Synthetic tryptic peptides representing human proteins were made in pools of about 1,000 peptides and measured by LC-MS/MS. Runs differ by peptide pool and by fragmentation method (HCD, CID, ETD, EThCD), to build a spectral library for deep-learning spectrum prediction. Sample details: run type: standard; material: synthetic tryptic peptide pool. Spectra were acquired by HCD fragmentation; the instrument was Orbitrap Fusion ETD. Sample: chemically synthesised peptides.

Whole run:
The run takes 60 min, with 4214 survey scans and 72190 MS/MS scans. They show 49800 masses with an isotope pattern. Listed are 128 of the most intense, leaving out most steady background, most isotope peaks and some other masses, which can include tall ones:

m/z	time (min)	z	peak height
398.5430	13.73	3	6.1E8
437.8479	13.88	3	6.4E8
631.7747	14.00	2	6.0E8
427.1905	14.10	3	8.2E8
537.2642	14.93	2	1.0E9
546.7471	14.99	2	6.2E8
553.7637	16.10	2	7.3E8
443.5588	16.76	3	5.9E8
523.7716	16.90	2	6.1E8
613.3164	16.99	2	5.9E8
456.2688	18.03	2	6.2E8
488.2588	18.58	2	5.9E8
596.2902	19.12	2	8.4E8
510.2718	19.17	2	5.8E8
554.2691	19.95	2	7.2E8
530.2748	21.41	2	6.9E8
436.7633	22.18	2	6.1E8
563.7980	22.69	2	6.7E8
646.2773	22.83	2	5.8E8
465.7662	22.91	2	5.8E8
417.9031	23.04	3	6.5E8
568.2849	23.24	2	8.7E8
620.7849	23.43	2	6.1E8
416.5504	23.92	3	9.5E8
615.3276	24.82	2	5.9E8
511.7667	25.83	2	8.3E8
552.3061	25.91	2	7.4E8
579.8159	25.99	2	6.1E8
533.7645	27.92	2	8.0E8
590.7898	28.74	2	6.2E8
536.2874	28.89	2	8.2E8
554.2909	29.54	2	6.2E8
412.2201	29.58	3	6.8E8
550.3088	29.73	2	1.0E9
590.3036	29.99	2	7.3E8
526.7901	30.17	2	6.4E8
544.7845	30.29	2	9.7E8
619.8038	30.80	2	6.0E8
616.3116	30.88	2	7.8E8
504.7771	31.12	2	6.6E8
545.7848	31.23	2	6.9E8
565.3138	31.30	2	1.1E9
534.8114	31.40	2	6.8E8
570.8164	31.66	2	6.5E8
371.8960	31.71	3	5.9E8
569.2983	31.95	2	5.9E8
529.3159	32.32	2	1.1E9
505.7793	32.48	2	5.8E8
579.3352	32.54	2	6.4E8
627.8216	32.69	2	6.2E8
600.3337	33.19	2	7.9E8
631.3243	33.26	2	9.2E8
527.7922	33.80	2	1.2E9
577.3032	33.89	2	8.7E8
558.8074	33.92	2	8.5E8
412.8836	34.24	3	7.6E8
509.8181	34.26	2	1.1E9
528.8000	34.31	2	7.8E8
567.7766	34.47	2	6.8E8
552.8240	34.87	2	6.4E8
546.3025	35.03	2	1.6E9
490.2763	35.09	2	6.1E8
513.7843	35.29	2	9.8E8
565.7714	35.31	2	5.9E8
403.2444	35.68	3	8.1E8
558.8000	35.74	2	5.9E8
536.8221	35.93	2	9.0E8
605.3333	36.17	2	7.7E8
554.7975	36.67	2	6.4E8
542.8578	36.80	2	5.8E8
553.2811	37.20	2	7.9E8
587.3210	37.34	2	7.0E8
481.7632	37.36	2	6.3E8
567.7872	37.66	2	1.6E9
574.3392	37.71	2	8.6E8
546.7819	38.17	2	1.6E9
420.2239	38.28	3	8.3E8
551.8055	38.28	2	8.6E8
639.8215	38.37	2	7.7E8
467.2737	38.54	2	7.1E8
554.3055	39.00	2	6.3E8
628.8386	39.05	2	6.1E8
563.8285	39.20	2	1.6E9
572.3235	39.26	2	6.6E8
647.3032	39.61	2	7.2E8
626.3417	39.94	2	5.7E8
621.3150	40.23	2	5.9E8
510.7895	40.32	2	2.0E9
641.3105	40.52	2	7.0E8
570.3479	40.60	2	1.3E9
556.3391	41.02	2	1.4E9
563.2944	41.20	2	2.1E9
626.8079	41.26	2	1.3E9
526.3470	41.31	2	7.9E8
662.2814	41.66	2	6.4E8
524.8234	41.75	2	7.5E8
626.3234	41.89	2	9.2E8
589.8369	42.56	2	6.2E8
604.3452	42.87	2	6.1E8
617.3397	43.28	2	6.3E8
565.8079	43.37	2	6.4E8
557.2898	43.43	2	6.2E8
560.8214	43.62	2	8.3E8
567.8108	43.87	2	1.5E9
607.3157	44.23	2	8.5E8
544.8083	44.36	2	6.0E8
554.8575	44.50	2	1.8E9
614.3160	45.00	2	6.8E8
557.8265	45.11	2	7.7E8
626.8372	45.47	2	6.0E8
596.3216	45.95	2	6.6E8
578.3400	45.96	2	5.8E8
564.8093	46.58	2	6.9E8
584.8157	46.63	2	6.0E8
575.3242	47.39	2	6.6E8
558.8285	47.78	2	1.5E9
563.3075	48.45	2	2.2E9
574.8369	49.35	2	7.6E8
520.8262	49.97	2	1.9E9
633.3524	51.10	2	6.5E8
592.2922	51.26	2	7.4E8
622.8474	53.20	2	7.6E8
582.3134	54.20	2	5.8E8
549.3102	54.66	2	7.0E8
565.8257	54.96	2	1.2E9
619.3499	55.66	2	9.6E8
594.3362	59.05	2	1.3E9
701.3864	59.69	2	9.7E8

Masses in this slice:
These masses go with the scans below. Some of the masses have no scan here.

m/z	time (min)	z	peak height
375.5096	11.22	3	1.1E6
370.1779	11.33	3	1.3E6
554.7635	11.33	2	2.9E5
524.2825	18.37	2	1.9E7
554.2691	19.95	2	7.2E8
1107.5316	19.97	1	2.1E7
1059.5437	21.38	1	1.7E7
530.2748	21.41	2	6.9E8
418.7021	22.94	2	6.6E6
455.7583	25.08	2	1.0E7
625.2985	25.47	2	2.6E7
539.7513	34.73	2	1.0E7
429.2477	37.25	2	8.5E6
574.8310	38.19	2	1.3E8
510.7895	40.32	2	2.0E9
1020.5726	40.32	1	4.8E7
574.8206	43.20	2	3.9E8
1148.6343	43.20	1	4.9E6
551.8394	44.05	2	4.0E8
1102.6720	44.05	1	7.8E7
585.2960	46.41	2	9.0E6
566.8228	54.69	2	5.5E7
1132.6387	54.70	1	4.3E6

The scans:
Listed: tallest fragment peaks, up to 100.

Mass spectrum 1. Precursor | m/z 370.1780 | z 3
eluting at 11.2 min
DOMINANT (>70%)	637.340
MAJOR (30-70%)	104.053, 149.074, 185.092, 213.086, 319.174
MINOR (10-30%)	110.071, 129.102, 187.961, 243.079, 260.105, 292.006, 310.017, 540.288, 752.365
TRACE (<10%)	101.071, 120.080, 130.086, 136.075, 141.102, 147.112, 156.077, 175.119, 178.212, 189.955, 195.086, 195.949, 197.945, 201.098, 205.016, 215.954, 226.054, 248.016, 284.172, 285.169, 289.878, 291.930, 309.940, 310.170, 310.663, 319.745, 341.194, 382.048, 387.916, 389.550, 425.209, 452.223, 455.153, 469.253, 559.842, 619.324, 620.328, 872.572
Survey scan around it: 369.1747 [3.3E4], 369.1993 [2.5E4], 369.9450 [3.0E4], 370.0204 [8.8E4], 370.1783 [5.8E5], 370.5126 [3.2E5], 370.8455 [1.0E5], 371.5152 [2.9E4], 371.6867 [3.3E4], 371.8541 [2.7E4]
Match: MQPDPAQGHK
P(correct): 0.99
Annotated peaks:
- 101.071: imm(Q)
- 104.053: imm(M)
- 110.071: imm(H)
- 129.102: y1-18
- 130.086: y1-17
- 147.112: y1
- 185.092: internal PD-28
- 195.086: internal GH
- 213.086: internal PD
- 243.079: b2-17
- 260.105: b2
- 284.172: y2
- 310.663: y6-17^2
- 319.174: y6^2
- 341.194: y3
- 425.209: y8^2
- 452.223: y4-17
- 455.153: b4-17
- 469.253: y4
- 540.288: y5
- 637.340: y6
- 752.365: y7

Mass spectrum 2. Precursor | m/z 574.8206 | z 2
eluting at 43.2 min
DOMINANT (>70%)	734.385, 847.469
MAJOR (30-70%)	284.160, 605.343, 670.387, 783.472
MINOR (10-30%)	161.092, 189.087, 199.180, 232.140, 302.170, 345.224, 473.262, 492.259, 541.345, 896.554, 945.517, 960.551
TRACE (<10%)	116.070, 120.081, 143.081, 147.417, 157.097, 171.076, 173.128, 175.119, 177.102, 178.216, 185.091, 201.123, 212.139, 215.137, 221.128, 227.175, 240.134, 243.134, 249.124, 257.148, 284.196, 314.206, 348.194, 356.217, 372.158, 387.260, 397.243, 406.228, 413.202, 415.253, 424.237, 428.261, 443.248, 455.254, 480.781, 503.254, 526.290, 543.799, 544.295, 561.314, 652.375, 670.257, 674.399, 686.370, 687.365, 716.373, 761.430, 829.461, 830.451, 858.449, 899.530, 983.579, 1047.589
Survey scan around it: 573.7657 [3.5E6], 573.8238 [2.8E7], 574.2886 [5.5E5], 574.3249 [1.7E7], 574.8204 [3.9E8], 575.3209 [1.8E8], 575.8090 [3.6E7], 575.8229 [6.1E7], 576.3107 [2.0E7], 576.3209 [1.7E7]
Match: TSLLELM(ox)IGR
P(correct): 0.99
Annotated peaks:
- 161.092: a2
- 171.076: b2-18
- 173.128: internal SL-28
- 175.119: y1
- 189.087: b2
- 199.180: internal LL-28
- 201.123: internal SL
- 215.137: internal LE-28
- 227.175: internal LL
- 232.140: y2
- 243.134: internal LE
- 284.160: b3-18
- 302.170: b3
- 314.206: internal SLL
- 345.224: y3
- 356.217: internal LLE
- 387.260: a4
- 397.243: b4-18
- 415.253: b4
- 424.237: y7^2
- 428.261: y4-64
- 443.248: internal SLLE
- 480.781: y8^2
- 492.259: y4
- 503.254: internal LELM(ox)
- 526.290: b5-18
- 541.345: y5-64
- 544.295: b5
- 605.343: y5
- 670.387: y6-64
- 716.373: y6-18
- 734.385: y6
- 783.472: y7-64
- 829.461: y7-18
- 830.451: y7-18 M+1
- 847.469: y7
- 896.554: y8-64
- 960.551: y8
- 983.579: y9-64
- 1047.589: y9

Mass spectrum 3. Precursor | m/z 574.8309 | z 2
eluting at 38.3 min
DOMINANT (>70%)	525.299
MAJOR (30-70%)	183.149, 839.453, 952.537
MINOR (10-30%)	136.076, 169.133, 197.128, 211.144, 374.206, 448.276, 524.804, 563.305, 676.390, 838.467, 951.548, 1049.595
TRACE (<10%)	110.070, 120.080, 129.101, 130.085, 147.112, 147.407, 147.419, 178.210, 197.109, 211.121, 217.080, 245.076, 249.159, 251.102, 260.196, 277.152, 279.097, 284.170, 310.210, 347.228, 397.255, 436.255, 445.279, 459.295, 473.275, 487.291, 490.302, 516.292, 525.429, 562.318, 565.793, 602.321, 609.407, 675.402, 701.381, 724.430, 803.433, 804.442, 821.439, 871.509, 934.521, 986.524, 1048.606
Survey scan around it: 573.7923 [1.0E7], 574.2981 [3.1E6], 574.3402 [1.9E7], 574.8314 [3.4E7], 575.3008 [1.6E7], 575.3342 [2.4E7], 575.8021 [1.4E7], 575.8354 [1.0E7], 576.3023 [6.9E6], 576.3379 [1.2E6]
Match: VPLYLN(deam)TSLK
P(correct): 0.98
Annotated peaks:
- 129.101: y1-18
- 130.085: y1-17
- 136.076: imm(Y)
- 147.112: y1
- 169.133: a2
- 183.149: internal PL-28
- 197.128: b2
- 211.144: internal PL
- 217.080: internal N(deam)T
- 249.159: internal LY-28
- 260.196: y2
- 277.152: internal LY
- 310.210: b3
- 347.228: y3
- 374.206: internal PLY
- 445.279: a4
- 448.276: y4
- 473.275: b4
- 487.291: internal PLYL
- 516.292: y9-18^2
- 525.299: y9^2
- 563.305: y5
- 602.321: internal PLYLN(deam)
- 676.390: y6
- 701.381: b6
- 821.439: y7-18
- 839.453: y7
- 934.521: y8-18
- 952.537: y8
- 1049.595: y9

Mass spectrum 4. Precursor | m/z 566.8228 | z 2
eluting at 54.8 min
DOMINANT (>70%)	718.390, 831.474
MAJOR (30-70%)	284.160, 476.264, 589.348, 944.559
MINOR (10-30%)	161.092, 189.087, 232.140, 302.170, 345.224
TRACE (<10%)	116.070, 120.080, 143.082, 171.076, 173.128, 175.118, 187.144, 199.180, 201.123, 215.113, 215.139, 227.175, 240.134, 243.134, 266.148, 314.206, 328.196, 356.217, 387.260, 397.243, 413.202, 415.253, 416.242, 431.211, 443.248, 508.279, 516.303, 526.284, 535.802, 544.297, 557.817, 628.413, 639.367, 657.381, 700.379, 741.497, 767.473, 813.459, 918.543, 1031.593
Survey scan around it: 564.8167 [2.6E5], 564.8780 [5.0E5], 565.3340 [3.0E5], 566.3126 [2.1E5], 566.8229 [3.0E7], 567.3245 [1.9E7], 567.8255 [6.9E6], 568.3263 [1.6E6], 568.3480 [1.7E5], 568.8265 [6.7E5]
Compared with scan 2, this peptide measures about 16.00 Da lighter. Recurring here: that scan's b2, b3, b4, b5, y1, y2 and y3. Moved by the same mass, divided by the ion's charge: that scan's y4 to 476.264, y5 to 589.348, y6 to 718.390, y7 to 831.474, y7^2 to 416.242.
Match: TSLLELMIGR
P(correct): 0.99
Annotated peaks:
- 161.092: a2
- 171.076: b2-18
- 173.128: internal SL-28
- 175.118: y1
- 189.087: b2
- 199.180: internal LL-28
- 201.123: internal SL
- 215.113: y2-17
- 215.139: internal LE-28
- 227.175: internal LL
- 232.140: y2
- 243.134: internal LE
- 284.160: b3-18
- 302.170: b3
- 314.206: internal SLL
- 328.196: y3-17
- 345.224: y3
- 356.217: internal LLE
- 387.260: a4
- 397.243: b4-18
- 415.253: b4
- 416.242: y7^2
- 443.248: internal SLLE
- 476.264: y4
- 516.303: y9^2
- 526.284: b5-18
- 544.297: b5
- 557.817: precursor-18^2
- 589.348: y5
- 639.367: b6-18
- 657.381: b6
- 700.379: y6-18
- 718.390: y6
- 813.459: y7-18
- 831.474: y7
- 944.559: y8
- 1031.593: y9

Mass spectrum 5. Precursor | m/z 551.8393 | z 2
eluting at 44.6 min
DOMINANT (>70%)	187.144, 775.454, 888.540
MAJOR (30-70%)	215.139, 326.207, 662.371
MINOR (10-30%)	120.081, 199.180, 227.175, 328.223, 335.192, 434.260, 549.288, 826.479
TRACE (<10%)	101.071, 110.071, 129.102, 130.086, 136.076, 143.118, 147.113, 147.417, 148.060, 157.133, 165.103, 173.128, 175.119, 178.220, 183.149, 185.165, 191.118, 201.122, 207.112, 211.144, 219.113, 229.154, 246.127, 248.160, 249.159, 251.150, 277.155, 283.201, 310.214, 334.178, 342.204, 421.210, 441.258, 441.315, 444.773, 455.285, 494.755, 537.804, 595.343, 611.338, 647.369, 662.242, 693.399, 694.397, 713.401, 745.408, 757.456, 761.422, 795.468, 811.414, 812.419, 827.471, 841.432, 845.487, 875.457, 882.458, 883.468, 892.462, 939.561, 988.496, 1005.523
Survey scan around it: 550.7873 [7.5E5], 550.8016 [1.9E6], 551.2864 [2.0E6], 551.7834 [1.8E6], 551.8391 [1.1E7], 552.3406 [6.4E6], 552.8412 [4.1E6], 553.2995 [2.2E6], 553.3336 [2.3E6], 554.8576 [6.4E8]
Match: TLILLDVSTK
P(correct): 0.99
Annotated peaks:
- 129.102: y1-18
- 130.086: y1-17
- 147.113: y1
- 187.144: a2
- 199.180: internal LI-28
- 215.139: b2
- 227.175: internal LI
- 248.160: y2
- 310.214: b3-18
- 328.223: b3
- 335.192: y3
- 342.204: internal LLD
- 434.260: y4
- 444.773: y8^2
- 455.285: internal ILLD
- 549.288: y5
- 662.371: y6
- 775.454: y7
- 888.540: y8

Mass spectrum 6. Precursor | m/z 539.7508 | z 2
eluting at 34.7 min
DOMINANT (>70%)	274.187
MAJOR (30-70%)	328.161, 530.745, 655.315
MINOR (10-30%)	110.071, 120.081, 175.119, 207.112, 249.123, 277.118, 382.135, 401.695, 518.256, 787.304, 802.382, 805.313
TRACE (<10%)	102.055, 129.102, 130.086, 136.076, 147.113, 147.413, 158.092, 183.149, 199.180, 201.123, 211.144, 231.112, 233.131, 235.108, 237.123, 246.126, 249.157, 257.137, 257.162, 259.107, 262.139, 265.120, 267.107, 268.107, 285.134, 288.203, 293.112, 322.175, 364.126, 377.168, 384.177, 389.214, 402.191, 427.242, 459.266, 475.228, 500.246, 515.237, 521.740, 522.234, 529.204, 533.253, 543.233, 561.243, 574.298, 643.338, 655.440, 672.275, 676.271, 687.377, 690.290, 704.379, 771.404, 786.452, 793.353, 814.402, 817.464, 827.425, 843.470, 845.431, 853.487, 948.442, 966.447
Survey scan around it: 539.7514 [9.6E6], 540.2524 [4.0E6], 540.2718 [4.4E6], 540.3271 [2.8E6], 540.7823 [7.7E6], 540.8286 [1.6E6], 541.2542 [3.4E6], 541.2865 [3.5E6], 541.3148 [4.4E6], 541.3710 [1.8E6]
Match: EFFHEDVR
P(correct): 0.99
Annotated peaks:
- 102.055: a1
- 110.071: imm(H)
- 120.081: imm(F)
- 158.092: y1-17
- 175.119: y1
- 249.123: a2
- 257.137: internal FH-28
- 257.162: y2-17
- 259.107: b2-18
- 267.107: internal HE
- 274.187: y2
- 277.118: b2
- 285.134: internal FH
- 328.161: y5^2
- 364.126: internal HED-18
- 382.135: internal HED
- 389.214: y3
- 401.695: y6^2
- 402.191: y6^2 M+1
- 475.228: y7^2
- 500.246: y4-18
- 518.256: y4
- 529.204: internal FHED
- 530.745: precursor-18^2
- 533.253: a4
- 543.233: b4-18
- 561.243: b4
- 655.315: y5
- 672.275: b5-18
- 690.290: b5
- 787.304: b6-18
- 802.382: y6
- 805.313: b6

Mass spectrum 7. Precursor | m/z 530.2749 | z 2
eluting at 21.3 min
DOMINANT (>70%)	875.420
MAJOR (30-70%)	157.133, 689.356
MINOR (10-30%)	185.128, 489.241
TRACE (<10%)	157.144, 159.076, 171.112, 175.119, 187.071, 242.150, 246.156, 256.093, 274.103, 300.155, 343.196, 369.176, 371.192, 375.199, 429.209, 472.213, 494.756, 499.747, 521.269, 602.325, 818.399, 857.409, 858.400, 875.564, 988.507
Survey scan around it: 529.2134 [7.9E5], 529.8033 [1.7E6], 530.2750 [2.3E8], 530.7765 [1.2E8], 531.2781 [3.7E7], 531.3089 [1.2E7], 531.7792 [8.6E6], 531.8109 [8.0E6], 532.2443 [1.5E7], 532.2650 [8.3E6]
Match: ALGESINEAR
P(correct): 0.99
Annotated peaks:
- 157.133: a2
- 159.076: internal GE-28
- 171.112: internal LG
- 175.119: y1
- 185.128: b2
- 187.071: internal GE
- 242.150: b3
- 246.156: y2
- 256.093: internal GES-18
- 274.103: internal GES
- 300.155: internal LGE
- 343.196: a4
- 371.192: b4
- 375.199: y3
- 429.209: y8-18^2
- 472.213: y4-17
- 489.241: y4
- 494.756: y9^2
- 521.269: precursor-18^2
- 602.325: y5
- 689.356: y6
- 818.399: y7
- 857.409: y8-18
- 858.400: y8-17
- 875.420: y8
- 988.507: y9

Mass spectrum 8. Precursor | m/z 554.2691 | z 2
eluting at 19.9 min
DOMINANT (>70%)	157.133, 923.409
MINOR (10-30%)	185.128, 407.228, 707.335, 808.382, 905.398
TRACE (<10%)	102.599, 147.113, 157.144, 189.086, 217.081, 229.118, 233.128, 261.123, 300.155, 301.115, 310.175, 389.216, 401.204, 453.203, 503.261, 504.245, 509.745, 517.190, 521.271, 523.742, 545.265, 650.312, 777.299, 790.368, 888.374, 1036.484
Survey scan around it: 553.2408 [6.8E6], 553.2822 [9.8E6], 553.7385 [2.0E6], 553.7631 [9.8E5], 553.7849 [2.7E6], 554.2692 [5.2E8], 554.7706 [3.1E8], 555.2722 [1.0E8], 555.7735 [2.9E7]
Match: AIDTGENPYK
P(correct): 0.99
Annotated peaks:
- 147.113: y1
- 157.133: a2
- 185.128: b2
- 189.086: internal DT-28
- 217.081: internal DT
- 229.118: internal ID
- 233.128: internal PY-28
- 261.123: internal PY
- 300.155: b3
- 301.115: internal GEN
- 310.175: y2
- 389.216: y3-18
- 401.204: b4
- 407.228: y3
- 453.203: y8-18^2
- 503.261: y4-18
- 504.245: y4-17
- 509.745: y9-18^2
- 521.271: y4
- 545.265: precursor-18^2
- 650.312: y5
- 707.335: y6
- 790.368: y7-18
- 808.382: y7
- 905.398: y8-18
- 923.409: y8
- 1036.484: y9

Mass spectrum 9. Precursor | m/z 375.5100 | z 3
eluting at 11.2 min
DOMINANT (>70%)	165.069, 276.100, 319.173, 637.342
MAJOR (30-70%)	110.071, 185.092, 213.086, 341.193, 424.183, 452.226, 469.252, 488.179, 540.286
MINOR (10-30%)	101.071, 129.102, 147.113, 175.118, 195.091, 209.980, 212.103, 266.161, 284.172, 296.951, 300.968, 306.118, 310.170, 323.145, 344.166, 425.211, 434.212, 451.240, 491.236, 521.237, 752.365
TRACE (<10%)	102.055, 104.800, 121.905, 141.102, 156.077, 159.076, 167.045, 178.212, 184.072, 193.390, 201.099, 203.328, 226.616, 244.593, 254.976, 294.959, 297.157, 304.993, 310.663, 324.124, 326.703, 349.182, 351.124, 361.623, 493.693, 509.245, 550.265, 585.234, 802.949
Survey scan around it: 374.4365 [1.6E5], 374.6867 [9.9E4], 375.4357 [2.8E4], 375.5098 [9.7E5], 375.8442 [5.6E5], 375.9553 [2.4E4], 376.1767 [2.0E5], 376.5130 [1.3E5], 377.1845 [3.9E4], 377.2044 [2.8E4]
Relative to scan 1, this peptide measures about 16.00 Da heavier. Recurring here: that scan's y2, y3, y4, y5, y6, y6^2, y7 and y8^2. Moved by the same mass: that scan's b2 to 276.100.
Match: M(ox)QPDPAQGHK
P(correct): 0.99
Annotated peaks:
- 101.071: imm(Q)
- 110.071: imm(H)
- 129.102: y1-18
- 147.113: y1
- 185.092: internal PD-28
- 195.091: internal GH
- 212.103: b2-64
- 213.086: internal PD
- 226.616: y4-17^2
- 266.161: y2-18
- 276.100: b2
- 284.172: y2
- 297.157: internal PAQ
- 310.663: y6-17^2
- 319.173: y6^2
- 323.145: internal QGH
- 341.193: y3
- 424.183: b4-64
- 425.211: y8^2
- 451.240: y4-18
- 452.226: y4-17
- 469.252: y4
- 488.179: b4
- 491.236: internal PAQGH
- 521.237: b5-64
- 540.286: y5
- 585.234: b5
- 637.342: y6
- 752.365: y7

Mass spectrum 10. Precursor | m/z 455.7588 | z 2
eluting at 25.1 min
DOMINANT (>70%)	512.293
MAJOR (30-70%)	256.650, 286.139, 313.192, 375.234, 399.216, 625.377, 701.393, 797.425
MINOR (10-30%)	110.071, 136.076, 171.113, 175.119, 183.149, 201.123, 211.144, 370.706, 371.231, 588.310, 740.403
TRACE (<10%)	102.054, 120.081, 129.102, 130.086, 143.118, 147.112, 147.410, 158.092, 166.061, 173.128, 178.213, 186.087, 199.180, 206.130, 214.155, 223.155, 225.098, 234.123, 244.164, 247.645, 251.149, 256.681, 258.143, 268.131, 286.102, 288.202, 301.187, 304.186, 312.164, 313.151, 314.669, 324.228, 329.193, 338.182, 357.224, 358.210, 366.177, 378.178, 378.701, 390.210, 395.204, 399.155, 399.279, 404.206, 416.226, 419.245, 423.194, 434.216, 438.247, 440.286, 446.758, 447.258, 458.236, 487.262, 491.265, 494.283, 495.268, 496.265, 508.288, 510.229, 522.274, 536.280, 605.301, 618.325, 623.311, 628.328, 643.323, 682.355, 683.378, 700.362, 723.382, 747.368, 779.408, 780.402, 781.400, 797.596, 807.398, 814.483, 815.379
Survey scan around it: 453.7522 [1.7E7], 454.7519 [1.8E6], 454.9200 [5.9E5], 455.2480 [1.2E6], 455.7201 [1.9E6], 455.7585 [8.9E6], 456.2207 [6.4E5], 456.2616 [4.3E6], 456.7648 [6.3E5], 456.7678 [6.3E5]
Match: LGDIHSIR
P(correct): 0.99
Annotated peaks:
- 110.071: imm(H)
- 143.118: a2
- 158.092: y1-17
- 171.113: b2
- 173.128: internal SI-28
- 175.119: y1
- 201.123: internal SI
- 223.155: internal IH-28
- 225.098: internal HS
- 247.645: y4-18^2
- 251.149: internal IH
- 256.650: y4^2
- 258.143: a3
- 268.131: b3-18
- 286.139: b3
- 288.202: y2
- 304.186: y5-18^2
- 312.164: b6^2
- 313.192: y5^2
- 338.182: internal IHS
- 357.224: y3-18
- 358.210: y3-17
- 366.177: internal DIH
- 370.706: y6^2
- 375.234: y3
- 390.210: y7-18^2
- 423.194: internal GDIH
- 494.283: y4-18
- 495.268: y4-17
- 496.265: y4-17 M+1
- 508.288: a5
- 512.293: y4
- 536.280: b5
- 605.301: b6-18
- 623.311: b6
- 625.377: y5
- 723.382: y6-17
- 740.403: y6
- 779.408: y7-18
- 780.402: y7-17
- 797.425: y7

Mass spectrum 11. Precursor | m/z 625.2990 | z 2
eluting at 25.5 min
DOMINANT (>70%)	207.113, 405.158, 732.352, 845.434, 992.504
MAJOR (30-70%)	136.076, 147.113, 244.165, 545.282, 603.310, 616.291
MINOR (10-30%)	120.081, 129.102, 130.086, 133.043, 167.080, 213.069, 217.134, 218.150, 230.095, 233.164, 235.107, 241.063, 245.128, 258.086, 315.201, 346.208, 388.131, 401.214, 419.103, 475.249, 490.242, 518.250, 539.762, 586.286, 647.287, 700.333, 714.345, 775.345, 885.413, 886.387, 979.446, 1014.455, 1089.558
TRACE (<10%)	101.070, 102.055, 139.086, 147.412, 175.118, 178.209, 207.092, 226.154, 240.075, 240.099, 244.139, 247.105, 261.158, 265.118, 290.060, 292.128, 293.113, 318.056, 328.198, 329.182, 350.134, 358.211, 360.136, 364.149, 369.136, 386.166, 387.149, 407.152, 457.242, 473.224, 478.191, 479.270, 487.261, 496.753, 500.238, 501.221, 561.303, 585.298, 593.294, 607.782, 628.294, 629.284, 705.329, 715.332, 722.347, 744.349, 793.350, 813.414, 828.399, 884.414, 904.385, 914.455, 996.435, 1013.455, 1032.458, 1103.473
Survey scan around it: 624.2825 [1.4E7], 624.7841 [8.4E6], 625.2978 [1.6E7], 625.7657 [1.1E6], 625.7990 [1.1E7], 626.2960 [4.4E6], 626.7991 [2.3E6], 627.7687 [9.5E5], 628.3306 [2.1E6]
Match: C(cam)PFLEQEQAK
P(correct): 0.99
Annotated peaks:
- 101.070: imm(Q)
- 102.055: imm(E)
- 120.081: imm(F)
- 129.102: y1-18
- 130.086: y1-17
- 133.043: a1
- 147.113: y1
- 217.134: internal PF-28
- 218.150: y2
- 230.095: a2
- 233.164: internal FL-28
- 245.128: internal PF
- 261.158: internal FL
- 328.198: y3-18
- 329.182: y3-17
- 346.208: y3
- 358.211: internal PFL
- 386.166: internal QEQ
- 387.149: b3-18
- 405.158: b3
- 457.242: y4-18
- 475.249: y4
- 487.261: internal PFLE
- 496.753: y8^2
- 500.238: internal LEQE
- 545.282: y9^2
- 585.298: y5-18
- 586.286: y5-17
- 603.310: y5
- 616.291: precursor-18^2
- 647.287: b5
- 714.345: y6-18
- 715.332: y6-17
- 732.352: y6
- 744.349: internal PFLEQE
- 775.345: b6
- 845.434: y7
- 904.385: b7
- 992.504: y8
- 1089.558: y9
- 1103.473: b9

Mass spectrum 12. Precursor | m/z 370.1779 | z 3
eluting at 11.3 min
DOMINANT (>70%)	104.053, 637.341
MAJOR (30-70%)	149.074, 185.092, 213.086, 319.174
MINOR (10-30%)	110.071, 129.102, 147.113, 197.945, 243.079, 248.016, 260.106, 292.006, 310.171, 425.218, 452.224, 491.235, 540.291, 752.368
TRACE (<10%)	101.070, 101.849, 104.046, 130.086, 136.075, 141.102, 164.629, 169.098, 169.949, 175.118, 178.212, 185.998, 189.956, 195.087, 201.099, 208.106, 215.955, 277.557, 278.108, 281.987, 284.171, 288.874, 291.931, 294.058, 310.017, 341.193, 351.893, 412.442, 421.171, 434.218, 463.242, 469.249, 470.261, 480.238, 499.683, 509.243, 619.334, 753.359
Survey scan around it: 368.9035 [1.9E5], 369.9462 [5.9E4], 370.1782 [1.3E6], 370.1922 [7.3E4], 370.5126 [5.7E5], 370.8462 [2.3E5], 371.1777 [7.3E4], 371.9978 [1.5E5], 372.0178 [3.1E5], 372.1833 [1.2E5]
The same precursor as scan 1 and at about the same time. Shared peaks include that scan's y2, y3, y4, y5, y6, y6^2, y7 and y8^2.
Match: MQPDPAQGHK
P(correct): 0.99
Annotated peaks:
- 101.070: imm(Q)
- 104.053: imm(M)
- 110.071: imm(H)
- 129.102: y1-18
- 130.086: y1-17
- 141.102: internal PA-28
- 147.113: y1
- 169.098: internal PA
- 185.092: internal PD-28
- 195.087: internal GH
- 213.086: internal PD
- 243.079: b2-17
- 260.106: b2
- 284.171: y2
- 319.174: y6^2
- 341.193: y3
- 425.218: y8^2
- 452.224: y4-17
- 469.249: y4
- 470.261: y4 M+1
- 480.238: y9-18^2
- 491.235: internal PAQGH
- 540.291: y5
- 637.341: y6
- 752.368: y7
- 753.359: y7 M+1

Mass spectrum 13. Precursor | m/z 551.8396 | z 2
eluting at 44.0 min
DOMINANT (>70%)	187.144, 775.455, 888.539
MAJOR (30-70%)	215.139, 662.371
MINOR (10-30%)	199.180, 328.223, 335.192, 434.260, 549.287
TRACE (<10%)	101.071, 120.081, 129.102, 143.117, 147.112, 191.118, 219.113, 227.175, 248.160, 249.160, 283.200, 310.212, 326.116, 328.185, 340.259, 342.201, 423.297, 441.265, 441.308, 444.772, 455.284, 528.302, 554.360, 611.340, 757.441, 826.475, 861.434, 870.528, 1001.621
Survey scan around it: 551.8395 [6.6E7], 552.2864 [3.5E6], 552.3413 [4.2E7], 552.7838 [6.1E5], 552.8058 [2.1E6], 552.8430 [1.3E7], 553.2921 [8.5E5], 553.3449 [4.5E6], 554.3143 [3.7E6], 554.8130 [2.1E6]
Same precursor as scan 5. The peaks in common include scan 5's y2, y3, y4, y5, y6, y7, y8 and y8^2.
Match: TLILLDVSTK
P(correct): 0.99
Annotated peaks:
- 129.102: y1-18
- 147.112: y1
- 187.144: a2
- 199.180: internal LI-28
- 215.139: b2
- 227.175: internal LI
- 248.160: y2
- 249.160: y2 M+1
- 310.212: b3-18
- 328.185: internal LDV
- 328.223: b3
- 335.192: y3
- 340.259: internal LIL
- 342.201: internal LLD
- 423.297: b4-18
- 434.260: y4
- 441.265: internal LLDV
- 441.308: b4
- 444.772: y8^2
- 455.284: internal ILLD
- 549.287: y5
- 662.371: y6
- 757.441: y7-18
- 775.455: y7
- 870.528: y8-18
- 888.539: y8
- 1001.621: y9

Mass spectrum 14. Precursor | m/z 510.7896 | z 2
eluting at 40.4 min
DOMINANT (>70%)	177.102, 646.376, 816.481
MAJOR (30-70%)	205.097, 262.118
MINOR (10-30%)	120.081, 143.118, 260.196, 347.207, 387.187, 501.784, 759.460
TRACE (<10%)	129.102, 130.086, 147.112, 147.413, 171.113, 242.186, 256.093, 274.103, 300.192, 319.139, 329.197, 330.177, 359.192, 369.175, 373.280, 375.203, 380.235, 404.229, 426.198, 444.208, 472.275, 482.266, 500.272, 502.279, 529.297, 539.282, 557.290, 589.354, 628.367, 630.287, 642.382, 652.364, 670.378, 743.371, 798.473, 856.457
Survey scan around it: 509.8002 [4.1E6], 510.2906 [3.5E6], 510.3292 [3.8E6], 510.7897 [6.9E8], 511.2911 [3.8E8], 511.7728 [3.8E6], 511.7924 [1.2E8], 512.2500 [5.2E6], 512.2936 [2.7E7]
Match: GFGIGSEILK
P(correct): 0.99
Annotated peaks:
- 120.081: imm(F)
- 129.102: y1-18
- 130.086: y1-17
- 143.118: internal GI-28
- 147.112: y1
- 171.113: internal GI
- 177.102: a2
- 205.097: b2
- 242.186: y2-18
- 256.093: internal GSE-18
- 260.196: y2
- 262.118: b3
- 274.103: internal GSE
- 347.207: a4
- 373.280: y3
- 375.203: b4
- 380.235: y7^2
- 387.187: internal IGSE
- 501.784: precursor-18^2
- 502.279: precursor-17^2
- 589.354: y5
- 628.367: y6-18
- 630.287: b7-18
- 646.376: y6
- 743.371: b8-18
- 759.460: y7
- 798.473: y8-18
- 816.481: y8
- 856.457: b9-18

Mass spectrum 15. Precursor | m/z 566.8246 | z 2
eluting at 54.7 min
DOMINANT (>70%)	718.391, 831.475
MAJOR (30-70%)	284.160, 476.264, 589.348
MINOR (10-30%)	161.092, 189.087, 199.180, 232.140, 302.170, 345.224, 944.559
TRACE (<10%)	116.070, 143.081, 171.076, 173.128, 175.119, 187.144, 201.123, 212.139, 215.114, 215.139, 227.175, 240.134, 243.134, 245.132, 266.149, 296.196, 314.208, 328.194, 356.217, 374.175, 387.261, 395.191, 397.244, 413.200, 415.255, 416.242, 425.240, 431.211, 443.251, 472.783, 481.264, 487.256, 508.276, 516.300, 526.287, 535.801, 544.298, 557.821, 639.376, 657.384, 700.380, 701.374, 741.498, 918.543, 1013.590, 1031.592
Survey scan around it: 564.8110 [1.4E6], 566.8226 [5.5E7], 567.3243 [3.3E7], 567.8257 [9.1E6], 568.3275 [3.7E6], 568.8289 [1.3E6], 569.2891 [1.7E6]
The same precursor as scan 4 and at about the same time. Recurring here: scan 4's y4, y5, y6, y7, y7^2, y8, y9 and y9^2.
Match: TSLLELMIGR
P(correct): 0.99
Annotated peaks:
- 161.092: a2
- 171.076: b2-18
- 173.128: internal SL-28
- 175.119: y1
- 189.087: b2
- 199.180: internal LL-28
- 201.123: internal SL
- 215.114: y2-17
- 215.139: internal LE-28
- 227.175: internal LL
- 232.140: y2
- 243.134: internal LE
- 245.132: internal LM
- 284.160: b3-18
- 296.196: internal SLL-18
- 302.170: b3
- 314.208: internal SLL
- 328.194: y3-17
- 345.224: y3
- 356.217: internal LLE
- 374.175: internal ELM
- 387.261: a4
- 397.244: b4-18
- 415.255: b4
- 416.242: y7^2
- 443.251: internal SLLE
- 472.783: y8^2
- 476.264: y4
- 487.256: internal LELM
- 516.300: y9^2
- 526.287: b5-18
- 544.298: b5
- 557.821: precursor-18^2
- 589.348: y5
- 639.376: b6-18
- 657.384: b6
- 700.380: y6-18
- 701.374: y6-18 M+1
- 718.391: y6
- 831.475: y7
- 944.559: y8
- 1031.592: y9

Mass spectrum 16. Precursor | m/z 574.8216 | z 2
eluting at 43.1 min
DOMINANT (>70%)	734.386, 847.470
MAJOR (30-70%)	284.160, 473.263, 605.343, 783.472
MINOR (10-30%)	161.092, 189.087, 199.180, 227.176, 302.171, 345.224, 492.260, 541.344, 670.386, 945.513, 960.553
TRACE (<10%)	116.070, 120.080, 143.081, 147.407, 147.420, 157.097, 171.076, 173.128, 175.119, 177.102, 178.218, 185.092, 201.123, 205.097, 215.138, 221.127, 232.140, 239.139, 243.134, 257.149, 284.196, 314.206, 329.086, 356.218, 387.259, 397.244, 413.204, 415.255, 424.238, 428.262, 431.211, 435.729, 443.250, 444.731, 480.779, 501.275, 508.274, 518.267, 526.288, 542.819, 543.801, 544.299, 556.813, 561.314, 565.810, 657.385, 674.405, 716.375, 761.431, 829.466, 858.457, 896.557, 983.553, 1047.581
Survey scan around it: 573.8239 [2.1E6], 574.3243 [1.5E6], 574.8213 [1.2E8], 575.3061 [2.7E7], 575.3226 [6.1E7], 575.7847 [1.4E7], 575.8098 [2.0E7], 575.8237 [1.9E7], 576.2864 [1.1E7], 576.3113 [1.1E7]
Same precursor as scan 2 and at about the same time. Shared peaks include scan 2's y4, y5, y6, y7, y7^2, y8, y8^2 and y9.
Match: TSLLELM(ox)IGR
P(correct): 0.99
Annotated peaks:
- 161.092: a2
- 171.076: b2-18
- 173.128: internal SL-28
- 175.119: y1
- 189.087: b2
- 199.180: internal LL-28
- 201.123: internal SL
- 215.138: internal LE-28
- 227.176: internal LL
- 232.140: y2
- 243.134: internal LE
- 284.160: b3-18
- 302.171: b3
- 314.206: internal SLL
- 345.224: y3
- 356.218: internal LLE
- 387.259: a4
- 397.244: b4-18
- 415.255: b4
- 424.238: y7^2
- 428.262: y4-64
- 443.250: internal SLLE
- 480.779: y8^2
- 492.260: y4
- 526.288: b5-18
- 541.344: y5-64
- 542.819: precursor-64^2
- 544.299: b5
- 565.810: precursor-18^2
- 605.343: y5
- 657.385: b6
- 670.386: y6-64
- 716.375: y6-18
- 734.386: y6
- 783.472: y7-64
- 829.466: y7-18
- 847.470: y7
- 896.557: y8-64
- 960.553: y8
- 1047.581: y9

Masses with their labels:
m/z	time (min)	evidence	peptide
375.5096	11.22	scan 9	M(ox)QPDPAQGHK
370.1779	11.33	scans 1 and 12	MQPDPAQGHK
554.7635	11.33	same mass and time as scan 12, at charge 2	MQPDPAQGHK
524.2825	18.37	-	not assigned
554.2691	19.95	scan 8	AIDTGENPYK
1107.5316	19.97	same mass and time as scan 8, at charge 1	AIDTGENPYK
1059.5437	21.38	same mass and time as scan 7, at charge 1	ALGESINEAR
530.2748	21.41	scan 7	ALGESINEAR
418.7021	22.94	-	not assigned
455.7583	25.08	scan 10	LGDIHSIR
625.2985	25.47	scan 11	C(cam)PFLEQEQAK
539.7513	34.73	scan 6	EFFHEDVR
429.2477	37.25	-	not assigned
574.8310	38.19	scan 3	VPLYLN(deam)TSLK
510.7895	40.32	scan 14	GFGIGSEILK
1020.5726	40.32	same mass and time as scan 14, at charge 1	GFGIGSEILK
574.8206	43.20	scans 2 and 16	TSLLELM(ox)IGR
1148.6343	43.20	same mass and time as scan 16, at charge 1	TSLLELM(ox)IGR
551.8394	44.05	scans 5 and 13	TLILLDVSTK
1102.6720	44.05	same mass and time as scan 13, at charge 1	TLILLDVSTK
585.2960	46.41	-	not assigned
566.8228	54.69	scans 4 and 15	TSLLELMIGR
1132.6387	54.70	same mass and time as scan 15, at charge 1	TSLLELMIGR